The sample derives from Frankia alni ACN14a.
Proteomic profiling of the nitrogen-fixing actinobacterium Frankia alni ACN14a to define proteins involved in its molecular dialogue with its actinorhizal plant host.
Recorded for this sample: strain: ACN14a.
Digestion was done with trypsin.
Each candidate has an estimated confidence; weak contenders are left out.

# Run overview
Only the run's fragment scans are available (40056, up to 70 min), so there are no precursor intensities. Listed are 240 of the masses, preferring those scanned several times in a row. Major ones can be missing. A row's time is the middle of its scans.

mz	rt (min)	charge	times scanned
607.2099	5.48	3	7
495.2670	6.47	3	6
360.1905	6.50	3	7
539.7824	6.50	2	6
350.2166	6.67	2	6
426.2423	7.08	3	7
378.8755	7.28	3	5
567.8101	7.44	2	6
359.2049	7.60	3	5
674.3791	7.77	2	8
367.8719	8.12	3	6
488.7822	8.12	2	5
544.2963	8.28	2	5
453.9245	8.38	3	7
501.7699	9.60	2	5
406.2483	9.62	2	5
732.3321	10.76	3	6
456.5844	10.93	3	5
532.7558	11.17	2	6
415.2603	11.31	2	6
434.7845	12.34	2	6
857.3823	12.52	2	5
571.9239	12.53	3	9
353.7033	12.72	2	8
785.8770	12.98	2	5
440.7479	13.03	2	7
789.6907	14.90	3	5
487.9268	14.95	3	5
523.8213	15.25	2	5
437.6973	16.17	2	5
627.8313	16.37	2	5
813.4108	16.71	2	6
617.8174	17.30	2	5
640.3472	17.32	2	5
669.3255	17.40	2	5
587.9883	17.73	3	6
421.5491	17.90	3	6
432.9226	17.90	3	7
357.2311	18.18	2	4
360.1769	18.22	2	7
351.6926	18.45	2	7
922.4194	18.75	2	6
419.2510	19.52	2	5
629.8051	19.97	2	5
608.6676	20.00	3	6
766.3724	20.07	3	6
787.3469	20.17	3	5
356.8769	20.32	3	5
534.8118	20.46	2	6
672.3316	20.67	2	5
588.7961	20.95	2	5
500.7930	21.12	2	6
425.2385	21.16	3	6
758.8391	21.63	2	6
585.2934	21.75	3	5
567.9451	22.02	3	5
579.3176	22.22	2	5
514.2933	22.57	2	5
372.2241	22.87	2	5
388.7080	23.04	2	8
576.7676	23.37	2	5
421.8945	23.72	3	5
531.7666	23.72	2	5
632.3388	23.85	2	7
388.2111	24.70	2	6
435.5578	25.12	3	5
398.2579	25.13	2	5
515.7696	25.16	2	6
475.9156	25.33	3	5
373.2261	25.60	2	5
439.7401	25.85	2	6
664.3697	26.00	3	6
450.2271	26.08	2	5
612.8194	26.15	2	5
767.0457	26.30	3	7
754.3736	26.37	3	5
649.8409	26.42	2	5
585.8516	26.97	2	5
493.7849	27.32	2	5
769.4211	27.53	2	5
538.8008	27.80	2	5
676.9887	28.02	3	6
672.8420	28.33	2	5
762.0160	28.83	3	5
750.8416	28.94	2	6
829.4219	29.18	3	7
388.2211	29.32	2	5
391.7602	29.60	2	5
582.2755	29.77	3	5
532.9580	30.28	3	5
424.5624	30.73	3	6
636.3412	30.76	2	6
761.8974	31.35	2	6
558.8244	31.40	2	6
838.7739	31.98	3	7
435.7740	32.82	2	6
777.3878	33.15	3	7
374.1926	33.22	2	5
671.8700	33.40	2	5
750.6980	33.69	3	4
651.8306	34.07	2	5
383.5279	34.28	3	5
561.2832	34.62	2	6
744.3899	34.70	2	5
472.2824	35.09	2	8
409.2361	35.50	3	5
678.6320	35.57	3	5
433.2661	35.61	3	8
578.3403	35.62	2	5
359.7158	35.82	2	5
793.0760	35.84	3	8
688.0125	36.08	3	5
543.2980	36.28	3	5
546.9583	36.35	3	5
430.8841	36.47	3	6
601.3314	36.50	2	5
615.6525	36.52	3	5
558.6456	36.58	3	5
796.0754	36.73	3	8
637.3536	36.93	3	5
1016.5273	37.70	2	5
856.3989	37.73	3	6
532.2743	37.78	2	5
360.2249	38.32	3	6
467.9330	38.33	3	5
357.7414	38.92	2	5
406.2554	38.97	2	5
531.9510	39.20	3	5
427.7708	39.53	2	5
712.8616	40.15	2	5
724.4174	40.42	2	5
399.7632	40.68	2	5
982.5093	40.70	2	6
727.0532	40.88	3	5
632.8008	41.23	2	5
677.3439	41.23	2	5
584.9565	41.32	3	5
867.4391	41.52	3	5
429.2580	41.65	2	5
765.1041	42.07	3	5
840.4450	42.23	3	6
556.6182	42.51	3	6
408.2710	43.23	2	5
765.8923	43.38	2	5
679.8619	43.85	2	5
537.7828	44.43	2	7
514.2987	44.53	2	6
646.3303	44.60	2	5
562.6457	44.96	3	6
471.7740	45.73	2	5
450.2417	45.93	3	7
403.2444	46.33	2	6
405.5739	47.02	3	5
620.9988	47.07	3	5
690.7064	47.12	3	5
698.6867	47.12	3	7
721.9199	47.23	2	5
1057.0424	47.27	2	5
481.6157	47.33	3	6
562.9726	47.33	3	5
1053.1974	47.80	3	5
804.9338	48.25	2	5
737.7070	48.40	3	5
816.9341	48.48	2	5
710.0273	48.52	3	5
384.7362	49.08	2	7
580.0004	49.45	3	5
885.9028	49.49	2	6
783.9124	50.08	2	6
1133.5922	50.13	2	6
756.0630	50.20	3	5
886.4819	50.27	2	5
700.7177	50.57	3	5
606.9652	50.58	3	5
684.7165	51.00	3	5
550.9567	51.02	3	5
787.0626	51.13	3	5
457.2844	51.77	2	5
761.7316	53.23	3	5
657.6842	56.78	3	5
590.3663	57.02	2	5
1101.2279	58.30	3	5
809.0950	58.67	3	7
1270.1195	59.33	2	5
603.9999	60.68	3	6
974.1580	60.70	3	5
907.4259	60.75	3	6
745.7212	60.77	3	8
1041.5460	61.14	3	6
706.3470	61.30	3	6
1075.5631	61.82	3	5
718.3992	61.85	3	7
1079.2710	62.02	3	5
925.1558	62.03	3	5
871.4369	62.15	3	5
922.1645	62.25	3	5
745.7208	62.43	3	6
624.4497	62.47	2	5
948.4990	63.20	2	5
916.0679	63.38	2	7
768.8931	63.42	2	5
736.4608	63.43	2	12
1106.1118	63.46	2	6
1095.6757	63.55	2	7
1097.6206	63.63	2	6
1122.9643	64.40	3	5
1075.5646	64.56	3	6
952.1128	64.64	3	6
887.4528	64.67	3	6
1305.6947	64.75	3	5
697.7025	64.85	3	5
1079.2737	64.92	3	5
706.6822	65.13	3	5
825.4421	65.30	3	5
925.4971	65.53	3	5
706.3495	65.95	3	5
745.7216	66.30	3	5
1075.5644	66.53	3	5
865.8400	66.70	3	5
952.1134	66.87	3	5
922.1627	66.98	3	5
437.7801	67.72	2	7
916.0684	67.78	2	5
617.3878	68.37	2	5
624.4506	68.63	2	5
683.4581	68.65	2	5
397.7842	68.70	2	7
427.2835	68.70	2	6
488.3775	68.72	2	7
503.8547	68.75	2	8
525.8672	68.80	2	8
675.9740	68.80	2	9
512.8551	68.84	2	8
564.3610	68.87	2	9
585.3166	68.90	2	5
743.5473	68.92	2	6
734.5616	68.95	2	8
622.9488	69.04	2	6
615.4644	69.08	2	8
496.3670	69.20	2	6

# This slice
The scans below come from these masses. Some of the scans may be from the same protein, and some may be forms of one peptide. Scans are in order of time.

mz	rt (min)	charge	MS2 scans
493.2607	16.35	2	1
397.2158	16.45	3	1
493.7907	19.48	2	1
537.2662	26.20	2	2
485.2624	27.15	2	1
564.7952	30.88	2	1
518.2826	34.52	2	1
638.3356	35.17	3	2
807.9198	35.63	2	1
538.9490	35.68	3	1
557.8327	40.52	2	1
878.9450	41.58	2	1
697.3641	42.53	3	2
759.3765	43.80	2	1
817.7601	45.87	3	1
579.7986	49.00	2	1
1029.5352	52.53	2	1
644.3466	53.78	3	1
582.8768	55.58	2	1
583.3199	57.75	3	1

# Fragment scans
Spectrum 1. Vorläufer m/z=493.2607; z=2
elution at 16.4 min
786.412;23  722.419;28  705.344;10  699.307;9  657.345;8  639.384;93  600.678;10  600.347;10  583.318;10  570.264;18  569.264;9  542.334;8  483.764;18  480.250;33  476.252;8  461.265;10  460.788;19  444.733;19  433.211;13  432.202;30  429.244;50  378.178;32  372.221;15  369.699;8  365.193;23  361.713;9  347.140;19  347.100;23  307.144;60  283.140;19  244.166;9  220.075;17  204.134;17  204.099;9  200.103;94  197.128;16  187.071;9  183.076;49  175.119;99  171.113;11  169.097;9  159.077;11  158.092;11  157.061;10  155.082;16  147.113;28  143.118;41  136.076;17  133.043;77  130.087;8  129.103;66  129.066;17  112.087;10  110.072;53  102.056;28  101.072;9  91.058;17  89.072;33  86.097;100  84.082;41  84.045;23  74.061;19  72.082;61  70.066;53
Fragment ions:
147.113	y1 +K
204.134	y2 +G
372.221	y4 +PA
429.244	y5 +G
542.334	y6 +L
639.384	y7 +P
786.412	y8 +M[Oxidation]
200.103	b2 +AQ
347.140	b3 +M[Oxidation]
129.103	y1-H2O
130.087	y1-NH3
722.419	y8-CH4SO
183.076	b2-NH3
283.140	b3-CH4SO
461.265	parent-CH4SO 2+
70.066	Imm-P
84.045	Imm-Q-NH3
84.082	Imm-K-NH3
86.097	Imm-L/I
101.072	Imm-Q
Putative peptide: AQM[Oxidation]PLGPAGK, probability 0.99
Source protein: Acyl-CoA synthetase (Long-chain-fatty-acid--CoA ligase) (FRAAL3400, Q0RKB4)

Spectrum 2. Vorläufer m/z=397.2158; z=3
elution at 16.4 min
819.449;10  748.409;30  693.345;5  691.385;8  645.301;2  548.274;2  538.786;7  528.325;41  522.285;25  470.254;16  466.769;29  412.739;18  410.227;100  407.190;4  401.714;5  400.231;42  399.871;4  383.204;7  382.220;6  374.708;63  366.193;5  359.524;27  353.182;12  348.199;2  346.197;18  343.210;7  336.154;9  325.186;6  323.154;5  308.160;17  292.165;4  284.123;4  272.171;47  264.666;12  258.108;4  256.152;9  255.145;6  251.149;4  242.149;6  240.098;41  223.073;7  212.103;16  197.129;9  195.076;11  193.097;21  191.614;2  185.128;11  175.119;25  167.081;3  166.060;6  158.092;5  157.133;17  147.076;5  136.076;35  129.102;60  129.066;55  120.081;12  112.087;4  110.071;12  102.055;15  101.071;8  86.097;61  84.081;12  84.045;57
Fragment ions:
175.119	y1 +R
272.171	y2 +P
400.231	y3 +Q
528.325	y4 +K
264.666	y4 2+
691.385	y5 +Y
346.197	y5 2+
748.409	y6 +G
374.708	y6 2+
819.449	y7 +A
410.227	y7 2+
466.769	y8 2+ +L
258.108	b2 +EQ
158.092	y1-NH3
255.145	y2-NH3
382.220	y3-H2O
383.204	y3-NH3
256.152	y4-NH3 2+
366.193	y6-NH3 2+
401.714	y7-NH3 2+
522.285	y9-NH3 2+
240.098	b2-H2O
353.182	b3-H2O
102.055	a1
129.066	int. AG
157.133	int. LA-CO
185.128	int. LA
242.149	int. QL
292.165	int. YK
84.045	Imm-E-H2O
84.081	Imm-K-NH3
86.097	Imm-L/I
101.071	Imm-Q
112.087	Imm-R-NH3
136.076	Imm-Y
Putative peptide: EQLAGYKQPR, probability 0.99
Source protein: Acyl-CoA synthetase (Long-chain-fatty-acid--CoA ligase) (FRAAL3400, Q0RKB4)

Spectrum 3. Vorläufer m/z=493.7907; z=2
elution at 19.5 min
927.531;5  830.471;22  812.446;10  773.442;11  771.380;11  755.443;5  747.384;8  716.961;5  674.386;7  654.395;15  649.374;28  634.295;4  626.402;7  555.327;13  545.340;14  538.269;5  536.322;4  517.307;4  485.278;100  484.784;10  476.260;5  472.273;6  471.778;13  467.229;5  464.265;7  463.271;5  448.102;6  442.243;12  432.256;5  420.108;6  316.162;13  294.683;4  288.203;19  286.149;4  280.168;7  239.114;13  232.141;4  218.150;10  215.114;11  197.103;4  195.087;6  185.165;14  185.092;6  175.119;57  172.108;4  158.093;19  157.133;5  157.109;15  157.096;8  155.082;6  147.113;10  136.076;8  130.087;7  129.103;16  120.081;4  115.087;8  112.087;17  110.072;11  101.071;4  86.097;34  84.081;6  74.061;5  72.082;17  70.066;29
Fragment ions:
175.119	y1 +R
232.141	y2 +G
432.256	y4 +VT
545.340	y5 +I
674.386	y6 +E
773.442	y7 +V
830.471	y8 +G
442.243	b4
555.327	b5 +I
654.395	b6 +V
755.443	b7 +T
157.109	y1-H2O
158.093	y1-NH3
215.114	y2-NH3
316.162	y3-NH3
197.103	b2-NH3
626.402	a6
484.784	parent-H2O 2+
485.278	parent-NH3 2+
129.103	int. GV-CO
157.096	int. GV
72.082	Imm-V
74.061	Imm-T
86.097	Imm-L/I
112.087	Imm-R-NH3
Putative peptide: RGVEIVTGR, probability 0.99
Source protein: Guanidinoacetate N-methyltransferase (FRAAL4941, Q0RG07)

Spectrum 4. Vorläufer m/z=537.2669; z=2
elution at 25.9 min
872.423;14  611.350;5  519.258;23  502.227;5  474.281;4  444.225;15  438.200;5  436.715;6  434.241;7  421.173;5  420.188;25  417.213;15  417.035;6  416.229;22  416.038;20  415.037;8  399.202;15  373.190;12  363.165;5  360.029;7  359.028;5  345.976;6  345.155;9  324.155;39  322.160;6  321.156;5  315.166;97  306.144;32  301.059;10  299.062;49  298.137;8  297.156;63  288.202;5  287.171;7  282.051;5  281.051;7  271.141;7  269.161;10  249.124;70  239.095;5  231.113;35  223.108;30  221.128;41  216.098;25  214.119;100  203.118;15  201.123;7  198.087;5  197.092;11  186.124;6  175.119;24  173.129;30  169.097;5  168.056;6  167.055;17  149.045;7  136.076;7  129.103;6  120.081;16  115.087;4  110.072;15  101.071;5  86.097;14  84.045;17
Fragment ions: no ion series assigned
Putative peptide: no peptide assigned

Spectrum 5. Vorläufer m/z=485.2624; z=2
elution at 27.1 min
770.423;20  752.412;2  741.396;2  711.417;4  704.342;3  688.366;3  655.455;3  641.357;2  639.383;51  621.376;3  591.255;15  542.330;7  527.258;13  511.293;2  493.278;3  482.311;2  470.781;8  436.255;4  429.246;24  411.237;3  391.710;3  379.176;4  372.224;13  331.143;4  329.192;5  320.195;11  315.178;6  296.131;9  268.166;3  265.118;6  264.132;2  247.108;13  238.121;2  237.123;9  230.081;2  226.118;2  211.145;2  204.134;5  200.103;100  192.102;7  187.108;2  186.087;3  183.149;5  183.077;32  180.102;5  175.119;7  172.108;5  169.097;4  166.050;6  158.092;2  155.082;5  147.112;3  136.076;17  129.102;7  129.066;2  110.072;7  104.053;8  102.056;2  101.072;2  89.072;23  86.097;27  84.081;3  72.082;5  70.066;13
Against scan 1, this peptide measures about 16.00 Da lighter. Recurring here: that scan's b2, y1, y2, y4, y5, y6 and y7. Moved by the same mass: that scan's b3 to 331.143, y8 to 770.423.
Fragment ions:
147.112	y1 +K
204.134	y2 +G
372.224	y4 +PA
429.246	y5 +G
542.330	y6 +L
639.383	y7 +P
320.195	y7 2+
770.423	y8 +M
200.103	b2 +AQ
331.143	b3 +M
129.102	y1-H2O
187.108	y2-NH3
183.077	b2-NH3
172.108	a2
129.066	int. AG
155.082	int. GP
169.097	int. PA
183.149	int. PL-CO
211.145	int. PL
226.118	int. GPA
268.166	int. PLG
436.255	int. PLGPA
493.278	int. PLGPAG
70.066	Imm-P
84.081	Imm-K-NH3
86.097	Imm-L/I
101.072	Imm-Q
104.053	Imm-M
Putative peptide: AQMPLGPAGK, probability 0.99
Source protein: Acyl-CoA synthetase (Long-chain-fatty-acid--CoA ligase) (FRAAL3400, Q0RKB4)

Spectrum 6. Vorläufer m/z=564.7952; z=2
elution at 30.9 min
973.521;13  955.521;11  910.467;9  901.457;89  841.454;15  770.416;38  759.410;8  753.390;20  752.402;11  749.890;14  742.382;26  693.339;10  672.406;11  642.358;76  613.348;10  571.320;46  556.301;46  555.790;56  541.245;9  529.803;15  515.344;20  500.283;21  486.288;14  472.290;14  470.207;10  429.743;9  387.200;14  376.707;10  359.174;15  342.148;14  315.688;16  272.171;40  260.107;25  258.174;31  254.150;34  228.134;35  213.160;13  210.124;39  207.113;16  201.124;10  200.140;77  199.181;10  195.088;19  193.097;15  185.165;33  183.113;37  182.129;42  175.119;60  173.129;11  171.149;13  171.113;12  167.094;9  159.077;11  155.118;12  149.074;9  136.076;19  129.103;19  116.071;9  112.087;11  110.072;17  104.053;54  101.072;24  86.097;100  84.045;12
Fragment ions:
116.071	y1 +P
272.171	y2 +R
387.200	y3 +D
500.283	y4 +L
571.320	y5 +A
642.358	y6 +A
770.416	y7 +Q
901.457	y8 +M
228.134	b2 +QV
359.174	b3 +M
752.402	y7-H2O
753.390	y7-NH3
376.707	y7-H2O 2+
210.124	b2-H2O
342.148	b3-NH3
470.207	b4-NH3
541.245	b5-NH3
101.072	a1
200.140	a2
555.790	parent-H2O 2+
260.107	int. MQ
84.045	Imm-Q-NH3
86.097	Imm-L/I
104.053	Imm-M
112.087	Imm-R-NH3
Putative peptide: QVMQAALDRP, probability 0.99
Source protein: Penicillin-binding protein PbpA (FRAAL6753, Q0RB12)

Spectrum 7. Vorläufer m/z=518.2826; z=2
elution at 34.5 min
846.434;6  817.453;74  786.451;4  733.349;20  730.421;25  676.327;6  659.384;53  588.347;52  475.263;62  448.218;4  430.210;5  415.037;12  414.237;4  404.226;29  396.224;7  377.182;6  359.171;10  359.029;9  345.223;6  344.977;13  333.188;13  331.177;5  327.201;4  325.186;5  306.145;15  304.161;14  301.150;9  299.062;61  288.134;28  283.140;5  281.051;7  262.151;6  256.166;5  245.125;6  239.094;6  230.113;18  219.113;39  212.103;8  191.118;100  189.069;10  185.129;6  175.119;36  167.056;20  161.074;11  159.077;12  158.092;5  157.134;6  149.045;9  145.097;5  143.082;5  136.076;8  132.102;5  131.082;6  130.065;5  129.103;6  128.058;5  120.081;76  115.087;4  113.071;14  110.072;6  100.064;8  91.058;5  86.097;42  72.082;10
Fragment ions:
175.119	y1 +R
262.151	y2 +S
333.188	y3 +A
404.226	y4 +A
475.263	y5 +A
588.347	y6 +L
659.384	y7 +A
730.421	y8 +A
817.453	y9 +S
219.113	b2 +AF
306.145	b3 +S
377.182	b4 +A
448.218	b5 +A
158.092	y1-NH3
245.125	y2-NH3
288.134	b3-H2O
359.171	b4-H2O
430.210	b5-H2O
191.118	a2
115.087	int. AA-CO
131.082	int. SA-CO
143.082	int. AA
157.134	int. AL-CO
159.077	int. SA
185.129	int. AL
212.103	int. SAA-H2O
230.113	int. SAA
256.166	int. AAL
301.150	int. AAAS
327.201	int. AALA
86.097	Imm-L/I
120.081	Imm-F
Putative peptide: AFSAALAAASR, probability 0.99
Source protein: Macro domain-containing protein (FRAAL0952, Q0RS47)

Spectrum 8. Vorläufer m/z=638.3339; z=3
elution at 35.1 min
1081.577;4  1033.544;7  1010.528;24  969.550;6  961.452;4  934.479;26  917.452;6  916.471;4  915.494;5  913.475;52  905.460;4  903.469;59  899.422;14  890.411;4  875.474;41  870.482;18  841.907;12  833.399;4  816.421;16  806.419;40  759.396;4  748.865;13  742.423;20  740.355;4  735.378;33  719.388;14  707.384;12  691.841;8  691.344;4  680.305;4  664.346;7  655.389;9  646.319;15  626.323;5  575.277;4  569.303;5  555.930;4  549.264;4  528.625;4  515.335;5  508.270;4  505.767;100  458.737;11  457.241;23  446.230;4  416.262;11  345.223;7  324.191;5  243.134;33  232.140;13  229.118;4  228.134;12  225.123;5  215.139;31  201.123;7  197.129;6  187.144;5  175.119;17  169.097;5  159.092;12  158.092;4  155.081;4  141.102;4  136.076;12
Fragment ions:
175.119	y1 +R
575.277	y5
646.319	y6 +A
759.396	y7 +L
816.421	y8 +G
913.475	y9 +P
457.241	y9 2+
1010.528	y10 +P
505.767	y10 2+
664.346	b6
735.378	b7 +A
903.469	b9 +PA
158.092	y1-NH3
707.384	a7
875.474	a9
141.102	int. AP-CO
155.081	int. PG
169.097	int. AP
201.123	int. IS
136.076	Imm-Y
Putative peptide: RISYGSAPAPPGLAEEAAR, probability 0.99
Source protein: Acyl-CoA synthetase (Long-chain-fatty-acid--CoA ligase) (FRAAL3400, Q0RKB4)

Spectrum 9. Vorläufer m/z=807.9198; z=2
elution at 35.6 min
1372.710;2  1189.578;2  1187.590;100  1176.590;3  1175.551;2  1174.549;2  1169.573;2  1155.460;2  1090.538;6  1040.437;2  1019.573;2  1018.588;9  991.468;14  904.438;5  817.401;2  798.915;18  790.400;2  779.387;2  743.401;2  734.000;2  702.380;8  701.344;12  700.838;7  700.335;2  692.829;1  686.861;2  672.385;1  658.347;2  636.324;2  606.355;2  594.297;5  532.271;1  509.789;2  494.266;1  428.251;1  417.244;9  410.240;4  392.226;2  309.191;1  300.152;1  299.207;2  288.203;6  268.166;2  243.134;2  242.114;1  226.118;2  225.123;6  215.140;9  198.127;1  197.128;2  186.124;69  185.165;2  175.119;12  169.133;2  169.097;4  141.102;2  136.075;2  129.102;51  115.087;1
Fragment ions:
175.119	y1 +R
288.203	y2 +L
417.244	y3 +E
532.271	y4 +D
702.380	y6 +VA
817.401	y7 +D
904.438	y8 +S
991.468	y9 +S
1090.538	y10 +V
1187.590	y11 +P
594.297	y11 2+
658.347	y12 2+ +K
1372.710	y13 +G
686.861	y13 2+
743.401	y14 2+ +L
243.134	b2 +EL
300.152	b3 +G
428.251	b4 +K
1169.573	y11-H2O
225.123	b2-H2O
410.240	b4-H2O
606.355	b6-H2O
215.140	a2
798.915	parent-H2O 2+
169.133	int. PV-CO
186.124	int. GK
197.128	int. PV
299.207	int. LGK
Putative peptide: ELGKPVSSDVADELR, probability 0.99
Source protein: Penicillin-binding protein PbpA (FRAAL6753, Q0RB12)

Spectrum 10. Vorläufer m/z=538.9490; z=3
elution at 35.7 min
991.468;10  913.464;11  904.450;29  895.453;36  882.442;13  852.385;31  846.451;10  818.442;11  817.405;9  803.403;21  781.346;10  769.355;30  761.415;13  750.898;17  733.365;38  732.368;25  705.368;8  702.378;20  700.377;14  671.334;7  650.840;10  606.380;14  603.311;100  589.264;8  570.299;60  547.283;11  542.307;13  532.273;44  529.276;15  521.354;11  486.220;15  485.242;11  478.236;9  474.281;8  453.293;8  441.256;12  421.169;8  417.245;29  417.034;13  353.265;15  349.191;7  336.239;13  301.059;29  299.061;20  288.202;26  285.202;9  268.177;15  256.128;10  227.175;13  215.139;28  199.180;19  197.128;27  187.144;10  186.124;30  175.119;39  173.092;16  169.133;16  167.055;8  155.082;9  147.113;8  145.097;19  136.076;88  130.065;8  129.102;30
Same neutral mass as scan 9, at another charge and at about the same time. Shared peaks include that scan's y1, y2, y3, y4, y6, y7 and y9.
Fragment ions:
175.119	y1 +R
288.202	y2 +L
417.245	y3 +E
532.273	y4 +D
603.311	y5 +A
702.378	y6 +V
817.405	y7 +D
991.468	y9 +SS
913.464	b9
895.453	b9-H2O
215.139	a2
486.220	int. PVSSD
Putative peptide: ELGKPVSSDVADELR, probability 0.99
Source protein: Penicillin-binding protein PbpA (FRAAL6753, Q0RB12)
Further peaks fit a co-eluting peptide: RLGNEYLYQEMAK [z=3] - y1 147.113, y3 349.191, b4 441.256, y4 478.236, b5 570.299, b6 733.365, y6 769.355, b7 846.451, y7 882.442

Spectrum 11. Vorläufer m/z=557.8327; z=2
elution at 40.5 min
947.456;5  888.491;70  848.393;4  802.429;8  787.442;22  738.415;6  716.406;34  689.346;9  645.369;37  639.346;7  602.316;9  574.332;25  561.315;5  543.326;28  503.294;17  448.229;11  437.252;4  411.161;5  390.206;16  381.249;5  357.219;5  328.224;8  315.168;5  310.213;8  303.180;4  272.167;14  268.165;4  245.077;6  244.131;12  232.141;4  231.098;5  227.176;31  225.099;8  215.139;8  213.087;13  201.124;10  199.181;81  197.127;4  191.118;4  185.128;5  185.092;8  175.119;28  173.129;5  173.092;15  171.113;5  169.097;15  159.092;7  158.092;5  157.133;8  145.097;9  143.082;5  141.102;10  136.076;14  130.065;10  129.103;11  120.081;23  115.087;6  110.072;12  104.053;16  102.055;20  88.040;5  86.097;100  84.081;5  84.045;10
Fragment ions:
175.119	y1 +R
232.141	y2 +G
303.180	y3 +A
390.206	y4 +S
503.294	y5 +L
574.332	y6 +A
645.369	y7 +A
716.406	y8 +A
787.442	y9 +A
888.491	y10 +T
227.176	b2 +LI
328.224	b3 +T
158.092	y1-NH3
310.213	b3-H2O
381.249	b4-H2O
199.181	a2
115.087	int. AA-CO
143.082	int. AA
145.097	int. TA-CO
157.133	int. AL-CO
173.092	int. TA
173.129	int. LS-CO
185.128	int. AL
197.127	int. IT-H2O
201.124	int. LS
215.139	int. IT
244.131	int. TAA
315.168	int. TAAA
86.097	Imm-L/I
Putative peptide: LITAAAALSAGR, probability 0.99
Source protein: Penicillin-binding protein PbpA (FRAAL6753, Q0RB12)
Further peaks fit a co-eluting peptide: DIKPANVMLSPDGSVK [z=3] - y6 602.316, b6 639.346, y7 689.346, b7 738.415, y8 802.429

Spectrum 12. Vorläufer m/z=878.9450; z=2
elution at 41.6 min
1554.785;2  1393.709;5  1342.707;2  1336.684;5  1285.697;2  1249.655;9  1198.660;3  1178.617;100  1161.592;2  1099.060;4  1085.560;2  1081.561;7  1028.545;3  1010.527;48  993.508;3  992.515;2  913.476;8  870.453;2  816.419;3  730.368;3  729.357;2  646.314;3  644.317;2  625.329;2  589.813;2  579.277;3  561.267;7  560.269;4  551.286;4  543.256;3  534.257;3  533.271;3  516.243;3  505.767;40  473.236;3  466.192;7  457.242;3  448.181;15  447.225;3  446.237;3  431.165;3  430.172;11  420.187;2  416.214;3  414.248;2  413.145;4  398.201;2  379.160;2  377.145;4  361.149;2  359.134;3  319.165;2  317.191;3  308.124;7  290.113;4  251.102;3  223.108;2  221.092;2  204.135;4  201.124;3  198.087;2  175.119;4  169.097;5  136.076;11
Relative to scan 8, the neutral mass is about 156.10 Da lighter. Recurring here: that scan's y1, y6, y8, y9, y9 2+, y10 and y10 2+. Shifted by that mass: that scan's b7 to 579.277 (b6 here).
Fragment ions:
175.119	y1 +R
317.191	y3 +AA
446.237	y4 +E
646.314	y6 +AE
816.419	y8 +GL
913.476	y9 +P
457.242	y9 2+
1010.527	y10 +P
505.767	y10 2+
1081.561	y11 +A
1178.617	y12 +P
589.813	y12 2+
1249.655	y13 +A
625.329	y13 2+
1336.684	y14 +S
1393.709	y15 +G
201.124	b2 +IS
579.277	b6
992.515	y10-H2O
993.508	y10-NH3
1161.592	y12-NH3
561.267	b6-H2O
729.357	b8-H2O
551.286	a6
169.097	int. AP
221.092	int. YG
223.108	int. SY-CO
251.102	int. SY
290.113	int. SYG-H2O
308.124	int. SYG
379.160	int. YGSA
136.076	Imm-Y
Putative peptide: ISYGSAPAPPGLAEEAAR, probability 0.99
Source protein: Acyl-CoA synthetase (Long-chain-fatty-acid--CoA ligase) (FRAAL3400, Q0RKB4)

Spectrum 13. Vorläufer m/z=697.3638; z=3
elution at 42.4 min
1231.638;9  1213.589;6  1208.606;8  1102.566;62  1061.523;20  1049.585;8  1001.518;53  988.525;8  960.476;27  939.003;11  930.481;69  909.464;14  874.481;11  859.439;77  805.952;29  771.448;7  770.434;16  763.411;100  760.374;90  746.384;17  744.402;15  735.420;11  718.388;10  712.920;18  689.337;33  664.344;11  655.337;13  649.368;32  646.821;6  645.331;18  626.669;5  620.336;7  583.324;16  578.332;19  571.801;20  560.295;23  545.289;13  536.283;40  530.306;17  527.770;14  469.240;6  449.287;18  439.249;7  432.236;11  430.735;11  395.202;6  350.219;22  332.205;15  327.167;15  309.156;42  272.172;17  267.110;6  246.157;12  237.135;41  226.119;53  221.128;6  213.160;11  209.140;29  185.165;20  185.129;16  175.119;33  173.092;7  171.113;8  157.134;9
Fragment ions:
175.119	y1 +R
246.157	y2 +A
432.236	y3 +W
560.295	y4 +Q
689.337	y5 +E
760.374	y6 +A
859.439	y7 +V
930.481	y8 +A
1001.518	y9 +A
1102.566	y10 +T
664.344	y12 2+ +PQ
237.135	b2 +HV
350.219	b3 +I
449.287	b4 +V
578.332	b5 +E
649.368	b6 +A
763.411	b7 +N
430.735	b8 2+ +P
988.525	b9 +Q
545.289	b10 2+ +T
1231.638	b12 +AA
1213.589	y11-NH3
655.337	y12-H2O 2+
332.205	b3-H2O
746.384	b7-NH3
536.283	b10-H2O 2+
571.801	b11-H2O 2+
209.140	a2
735.420	a7
171.113	int. AV
173.092	int. TA
185.165	int. VI-CO
213.160	int. VI
226.119	int. PQ
309.156	int. PQT-H2O
327.167	int. PQT
469.240	int. PQTAA
Putative peptide: HVIVEANPQTAAVAEQWAR, probability 0.99
Source protein: Guanidinoacetate N-methyltransferase (FRAAL4941, Q0RG07)

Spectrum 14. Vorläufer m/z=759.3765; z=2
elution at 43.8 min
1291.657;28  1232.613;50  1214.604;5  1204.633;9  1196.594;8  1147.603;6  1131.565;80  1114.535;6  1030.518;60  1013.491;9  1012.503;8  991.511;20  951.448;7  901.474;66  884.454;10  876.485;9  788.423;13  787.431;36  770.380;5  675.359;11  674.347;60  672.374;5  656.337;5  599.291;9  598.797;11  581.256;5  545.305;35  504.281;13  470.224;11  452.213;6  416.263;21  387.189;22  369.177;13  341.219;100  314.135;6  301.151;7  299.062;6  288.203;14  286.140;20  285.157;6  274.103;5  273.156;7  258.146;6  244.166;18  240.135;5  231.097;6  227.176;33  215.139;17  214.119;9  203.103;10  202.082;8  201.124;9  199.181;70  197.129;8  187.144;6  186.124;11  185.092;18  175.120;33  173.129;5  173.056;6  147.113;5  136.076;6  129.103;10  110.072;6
Fragment ions:
175.120	y1 +R
288.203	y2 +L
416.263	y3 +Q
545.305	y4 +E
674.347	y5 +E
787.431	y6 +L
901.474	y7 +N
1030.518	y8 +E
1131.565	y9 +T
1232.613	y10 +T
173.056	b2 +GD
286.140	b3 +I
387.189	b4 +T
656.337	y5-H2O
884.454	y7-NH3
1012.503	y8-H2O
1013.491	y8-NH3
1114.535	y9-NH3
1214.604	y10-H2O
369.177	b4-H2O
470.224	b5-H2O
258.146	a3
185.092	int. TT-H2O
187.144	int. IT-CO
197.129	int. IT-H2O
203.103	int. TT
215.139	int. IT
231.097	int. TE
Putative peptide: GDITTENLEEQLR, probability 0.99
Source protein: Acyl-CoA synthetase (Long-chain-fatty-acid--CoA ligase) (FRAAL3400, Q0RKB4)
Further peaks fit a co-eluting peptide: ILSGGVDSTALYPPK [z=2] - y1 147.113, b2 227.176, y2 244.166, y3 341.219, y4 504.281, y8 876.485, y9 991.511, y11 1147.603, y13 1291.657

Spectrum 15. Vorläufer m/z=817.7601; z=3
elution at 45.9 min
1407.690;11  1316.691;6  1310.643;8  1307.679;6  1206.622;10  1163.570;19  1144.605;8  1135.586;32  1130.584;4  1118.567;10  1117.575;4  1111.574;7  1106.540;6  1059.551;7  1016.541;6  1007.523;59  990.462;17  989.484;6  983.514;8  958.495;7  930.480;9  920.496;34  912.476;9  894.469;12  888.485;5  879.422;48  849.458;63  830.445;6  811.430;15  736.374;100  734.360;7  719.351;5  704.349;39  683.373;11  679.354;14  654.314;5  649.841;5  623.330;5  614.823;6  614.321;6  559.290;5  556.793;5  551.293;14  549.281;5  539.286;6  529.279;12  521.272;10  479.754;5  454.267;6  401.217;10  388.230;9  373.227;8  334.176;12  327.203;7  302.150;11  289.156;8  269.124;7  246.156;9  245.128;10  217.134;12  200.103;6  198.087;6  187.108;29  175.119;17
Fragment ions:
175.119	y1 +R
388.230	y3 +NV
551.293	y4 +Y
679.354	y5 +Q
736.374	y6 +G
849.458	y7 +I
920.496	y8 +A
1007.523	y9 +S
1135.586	y10 +Q
1206.622	y11 +A
1307.679	y12 +T
1059.551	y20 2+
187.108	b2 +SV
334.176	b3 +F
888.485	b8
1016.541	b10 +GA
1144.605	b11 +Q
623.330	b12 2+ +T
1316.691	b13 +A
719.351	y6-NH3
1117.575	y10-H2O
1118.567	y10-NH3
559.290	y10-H2O 2+
614.321	b12-H2O 2+
649.841	b13-H2O 2+
200.103	int. AQ
217.134	int. FP-CO
245.128	int. FP
327.203	int. PTK
614.823	b12-H2O 2+ 13C
Putative peptide: SVFPTKLDGAQTAQSAIGQYNVR, probability 0.99
Source protein: Penicillin-binding protein PbpA (FRAAL6753, Q0RB12)

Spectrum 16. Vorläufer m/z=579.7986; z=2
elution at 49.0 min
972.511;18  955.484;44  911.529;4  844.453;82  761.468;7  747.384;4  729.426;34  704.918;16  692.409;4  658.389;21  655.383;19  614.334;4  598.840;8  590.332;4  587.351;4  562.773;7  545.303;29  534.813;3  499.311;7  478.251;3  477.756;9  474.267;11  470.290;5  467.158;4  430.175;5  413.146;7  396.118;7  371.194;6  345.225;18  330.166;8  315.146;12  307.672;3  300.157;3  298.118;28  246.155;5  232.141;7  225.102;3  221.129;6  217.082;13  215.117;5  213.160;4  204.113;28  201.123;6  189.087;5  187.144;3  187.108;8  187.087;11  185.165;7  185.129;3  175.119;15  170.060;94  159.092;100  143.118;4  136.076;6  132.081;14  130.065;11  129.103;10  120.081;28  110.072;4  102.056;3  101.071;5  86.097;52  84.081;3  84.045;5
Fragment ions:
175.119	y1 +R
232.141	y2 +G
345.225	y3 +L
474.267	y4 +E
545.303	y5 +A
658.389	y6 +L
729.426	y7 +A
844.453	y8 +D
972.511	y9 +Q
315.146	b2 +WQ
430.175	b3 +D
955.484	y9-NH3
477.756	y9-H2O 2+
298.118	b2-NH3
413.146	b3-NH3
185.129	int. AL
300.157	int. DAL
371.194	int. DALA
84.045	Imm-E-H2O
86.097	Imm-L/I
101.071	Imm-Q
102.056	Imm-E
159.092	Imm-W
Putative peptide: WQDALAELGR, probability 0.99
Source protein: Guanidinoacetate N-methyltransferase (FRAAL4941, Q0RG07)

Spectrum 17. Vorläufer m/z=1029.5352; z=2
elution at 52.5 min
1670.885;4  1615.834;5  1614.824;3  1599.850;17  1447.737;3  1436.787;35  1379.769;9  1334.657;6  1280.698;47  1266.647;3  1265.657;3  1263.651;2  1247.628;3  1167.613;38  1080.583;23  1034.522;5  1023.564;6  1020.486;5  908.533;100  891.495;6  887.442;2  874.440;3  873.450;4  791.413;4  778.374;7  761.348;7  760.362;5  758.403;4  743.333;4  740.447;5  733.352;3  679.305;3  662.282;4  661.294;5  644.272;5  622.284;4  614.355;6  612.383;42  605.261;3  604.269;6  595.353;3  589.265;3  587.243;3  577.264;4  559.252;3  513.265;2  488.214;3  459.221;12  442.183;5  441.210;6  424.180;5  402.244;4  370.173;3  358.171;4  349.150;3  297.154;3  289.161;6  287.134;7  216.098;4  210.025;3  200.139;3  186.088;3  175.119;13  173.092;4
Fragment ions:
175.119	y1 +R
289.161	y2 +N
402.244	y3 +L
612.383	y5 +PL
740.447	y6 +Q
908.533	y8 +PA
1023.564	y9 +D
1080.583	y10 +G
1167.613	y11 +S
1280.698	y12 +L
1379.769	y13 +V
1436.787	y14 +G
1599.850	y15 +Y
1670.885	y16 +A
173.092	b2 +TA
459.221	b5 +TNA
622.284	b6 +Y
679.305	b7 +G
778.374	b8 +V
595.353	y5-NH3
370.173	b4-H2O
441.210	b5-H2O
604.269	b6-H2O
605.261	b6-NH3
661.294	b7-H2O
662.282	b7-NH3
760.362	b8-H2O
761.348	b8-NH3
873.450	b9-H2O
874.440	b9-NH3
186.088	int. NA
216.098	int. TN
287.134	int. ATN
297.154	int. PAQ
349.150	int. NAY
358.171	int. ATNA
Putative peptide: TATNAYGVLSGDPAQPLLNR, probability 0.98
Source protein: Penicillin-binding protein PbpA (FRAAL6753, Q0RB12)

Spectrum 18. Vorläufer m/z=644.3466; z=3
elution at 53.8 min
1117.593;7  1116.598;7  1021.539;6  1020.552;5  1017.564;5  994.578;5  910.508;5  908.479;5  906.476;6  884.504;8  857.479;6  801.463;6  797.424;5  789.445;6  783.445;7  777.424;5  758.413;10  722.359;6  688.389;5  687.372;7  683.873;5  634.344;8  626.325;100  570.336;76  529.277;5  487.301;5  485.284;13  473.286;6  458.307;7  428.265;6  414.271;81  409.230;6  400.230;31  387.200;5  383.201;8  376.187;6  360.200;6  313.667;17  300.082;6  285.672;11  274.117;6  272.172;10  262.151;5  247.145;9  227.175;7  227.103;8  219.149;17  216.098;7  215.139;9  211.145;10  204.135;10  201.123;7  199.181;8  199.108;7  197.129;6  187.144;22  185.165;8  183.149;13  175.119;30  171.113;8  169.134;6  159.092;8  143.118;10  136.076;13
Fragment ions: no ion series assigned
Putative peptide: no confident match

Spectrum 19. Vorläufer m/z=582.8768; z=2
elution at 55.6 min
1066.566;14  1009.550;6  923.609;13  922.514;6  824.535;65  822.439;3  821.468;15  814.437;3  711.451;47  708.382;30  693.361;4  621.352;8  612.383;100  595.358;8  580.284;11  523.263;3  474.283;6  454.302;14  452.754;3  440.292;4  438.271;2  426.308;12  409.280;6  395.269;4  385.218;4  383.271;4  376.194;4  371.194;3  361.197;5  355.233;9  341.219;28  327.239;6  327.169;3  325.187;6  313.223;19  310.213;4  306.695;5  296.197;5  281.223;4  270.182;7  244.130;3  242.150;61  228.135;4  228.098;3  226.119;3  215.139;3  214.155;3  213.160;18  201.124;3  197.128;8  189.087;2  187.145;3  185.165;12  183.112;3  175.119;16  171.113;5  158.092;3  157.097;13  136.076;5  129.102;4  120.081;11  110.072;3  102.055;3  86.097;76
Fragment ions:
175.119	y1 +R
612.383	y5
306.695	y5 2+
711.451	y6 +V
824.535	y7 +L
923.609	y8 +V
242.150	b3 +AGL
341.219	b4 +V
454.302	b5 +L
158.092	y1-NH3
385.218	y3-NH3
595.358	y5-NH3
214.155	a3
313.223	a4
426.308	a5
171.113	int. GL
185.165	int. LV-CO
197.128	int. VP
213.160	int. LV
228.135	int. IN
270.182	int. GLV
310.213	int. LVP
325.187	int. PIN
409.280	int. VLVP
438.271	int. PINI
86.097	Imm-L/I
Putative peptide: AGLVLVPINIR, probability 0.99
Source protein: Acyl-CoA synthetase (Long-chain-fatty-acid--CoA ligase) (FRAAL3400, Q0RKB4)
Further peaks fit a co-eluting peptide: VGSTLSFLWR [z=2] - b2 157.097, b3 244.130, y2 361.197, y3 474.283, y4 621.352, y5 708.382, y6 821.468, y7 922.514, y8 1009.550, y9 1066.566

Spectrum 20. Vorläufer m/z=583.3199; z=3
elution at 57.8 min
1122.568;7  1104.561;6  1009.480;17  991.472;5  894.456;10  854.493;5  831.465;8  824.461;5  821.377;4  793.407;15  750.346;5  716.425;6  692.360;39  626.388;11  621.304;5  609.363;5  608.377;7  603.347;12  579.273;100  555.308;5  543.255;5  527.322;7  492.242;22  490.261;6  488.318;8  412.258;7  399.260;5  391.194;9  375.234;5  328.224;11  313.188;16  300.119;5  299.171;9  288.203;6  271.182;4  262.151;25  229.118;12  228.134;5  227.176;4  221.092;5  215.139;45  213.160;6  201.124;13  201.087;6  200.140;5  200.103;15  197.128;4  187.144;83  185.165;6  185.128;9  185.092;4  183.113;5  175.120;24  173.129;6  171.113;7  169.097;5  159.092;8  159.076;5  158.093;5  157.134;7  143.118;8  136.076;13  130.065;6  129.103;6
Fragment ions:
175.120	y1 +R
262.151	y2 +S
391.194	y3 +E
492.242	y4 +T
579.273	y5 +S
692.360	y6 +I
793.407	y7 +T
894.456	y8 +T
1009.480	y9 +D
1122.568	y10 +L
215.139	b2 +TL
328.224	b3 +L
399.260	b4 +A
527.322	b5 +Q
626.388	b6 +V
854.493	b8 +LD
158.093	y1-NH3
991.472	y9-H2O
1104.561	y10-H2O
197.128	b2-H2O
608.377	b6-H2O
609.363	b6-NH3
187.144	a2
157.134	int. LA-CO
173.129	int. IS-CO
183.113	int. IS-H2O
185.128	int. LA
185.165	int. VL-CO
200.103	int. AQ
200.140	int. QV-CO
201.124	int. IS
213.160	int. VL
227.176	int. LL
228.134	int. QV
229.118	int. LD
299.171	int. AQV
313.188	int. LAQ
412.258	int. LAQV
Putative peptide: TLLAQVLDTTISTESR, probability 0.99
Source protein: Acyl-CoA synthetase (Long-chain-fatty-acid--CoA ligase) (FRAAL3400, Q0RKB4)

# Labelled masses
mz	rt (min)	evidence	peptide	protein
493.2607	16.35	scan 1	AQM[Oxidation]PLGPAGK	Acyl-CoA synthetase (Long-chain-fatty-acid--CoA ligase) (Q0RKB4)
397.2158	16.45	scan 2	EQLAGYKQPR	Acyl-CoA synthetase (Long-chain-fatty-acid--CoA ligase) (Q0RKB4)
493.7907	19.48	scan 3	RGVEIVTGR	Guanidinoacetate N-methyltransferase (Q0RG07)
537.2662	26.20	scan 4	no label	-
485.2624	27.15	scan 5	AQMPLGPAGK	Acyl-CoA synthetase (Long-chain-fatty-acid--CoA ligase) (Q0RKB4)
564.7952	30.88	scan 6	QVMQAALDRP	Penicillin-binding protein PbpA (Q0RB12)
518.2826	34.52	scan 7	AFSAALAAASR	Macro domain-containing protein (Q0RS47)
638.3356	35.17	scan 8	RISYGSAPAPPGLAEEAAR	Acyl-CoA synthetase (Long-chain-fatty-acid--CoA ligase) (Q0RKB4)
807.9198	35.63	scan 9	ELGKPVSSDVADELR	Penicillin-binding protein PbpA (Q0RB12)
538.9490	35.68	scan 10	ELGKPVSSDVADELR	Penicillin-binding protein PbpA (Q0RB12)
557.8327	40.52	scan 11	LITAAAALSAGR	Penicillin-binding protein PbpA (Q0RB12)
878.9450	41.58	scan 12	ISYGSAPAPPGLAEEAAR	Acyl-CoA synthetase (Long-chain-fatty-acid--CoA ligase) (Q0RKB4)
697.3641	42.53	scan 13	HVIVEANPQTAAVAEQWAR	Guanidinoacetate N-methyltransferase (Q0RG07)
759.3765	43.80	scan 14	GDITTENLEEQLR	Acyl-CoA synthetase (Long-chain-fatty-acid--CoA ligase) (Q0RKB4)
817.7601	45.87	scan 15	SVFPTKLDGAQTAQSAIGQYNVR	Penicillin-binding protein PbpA (Q0RB12)
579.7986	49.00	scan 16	WQDALAELGR	Guanidinoacetate N-methyltransferase (Q0RG07)
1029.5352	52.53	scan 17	TATNAYGVLSGDPAQPLLNR	Penicillin-binding protein PbpA (Q0RB12)
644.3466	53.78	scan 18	no label	-
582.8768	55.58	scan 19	AGLVLVPINIR	Acyl-CoA synthetase (Long-chain-fatty-acid--CoA ligase) (Q0RKB4)
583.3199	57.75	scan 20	TLLAQVLDTTISTESR	Acyl-CoA synthetase (Long-chain-fatty-acid--CoA ligase) (Q0RKB4)

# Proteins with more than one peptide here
- Scans 1, 2, 5, 8, 12, 14, 19 and 20: 7 peptides of Acyl-CoA synthetase (Long-chain-fatty-acid--CoA ligase) (FRAAL3400, Q0RKB4). These scans cover residues 78-88, 182-197, 277-295, 461-473, 478-487 and 493-502 of its 518 residues.
- Scans 3, 13 and 16: 3 peptides of Guanidinoacetate N-methyltransferase (FRAAL4941, Q0RG07). These scans cover residues 121-139 and 144-162 of its 264 residues.
- Scans 6, 9, 10, 11, 15 and 17: 5 peptides of Penicillin-binding protein PbpA (FRAAL6753, Q0RB12). These scans cover residues 183-202, 216-227, 311-333, 376-390 and 468-477 of its 477 residues.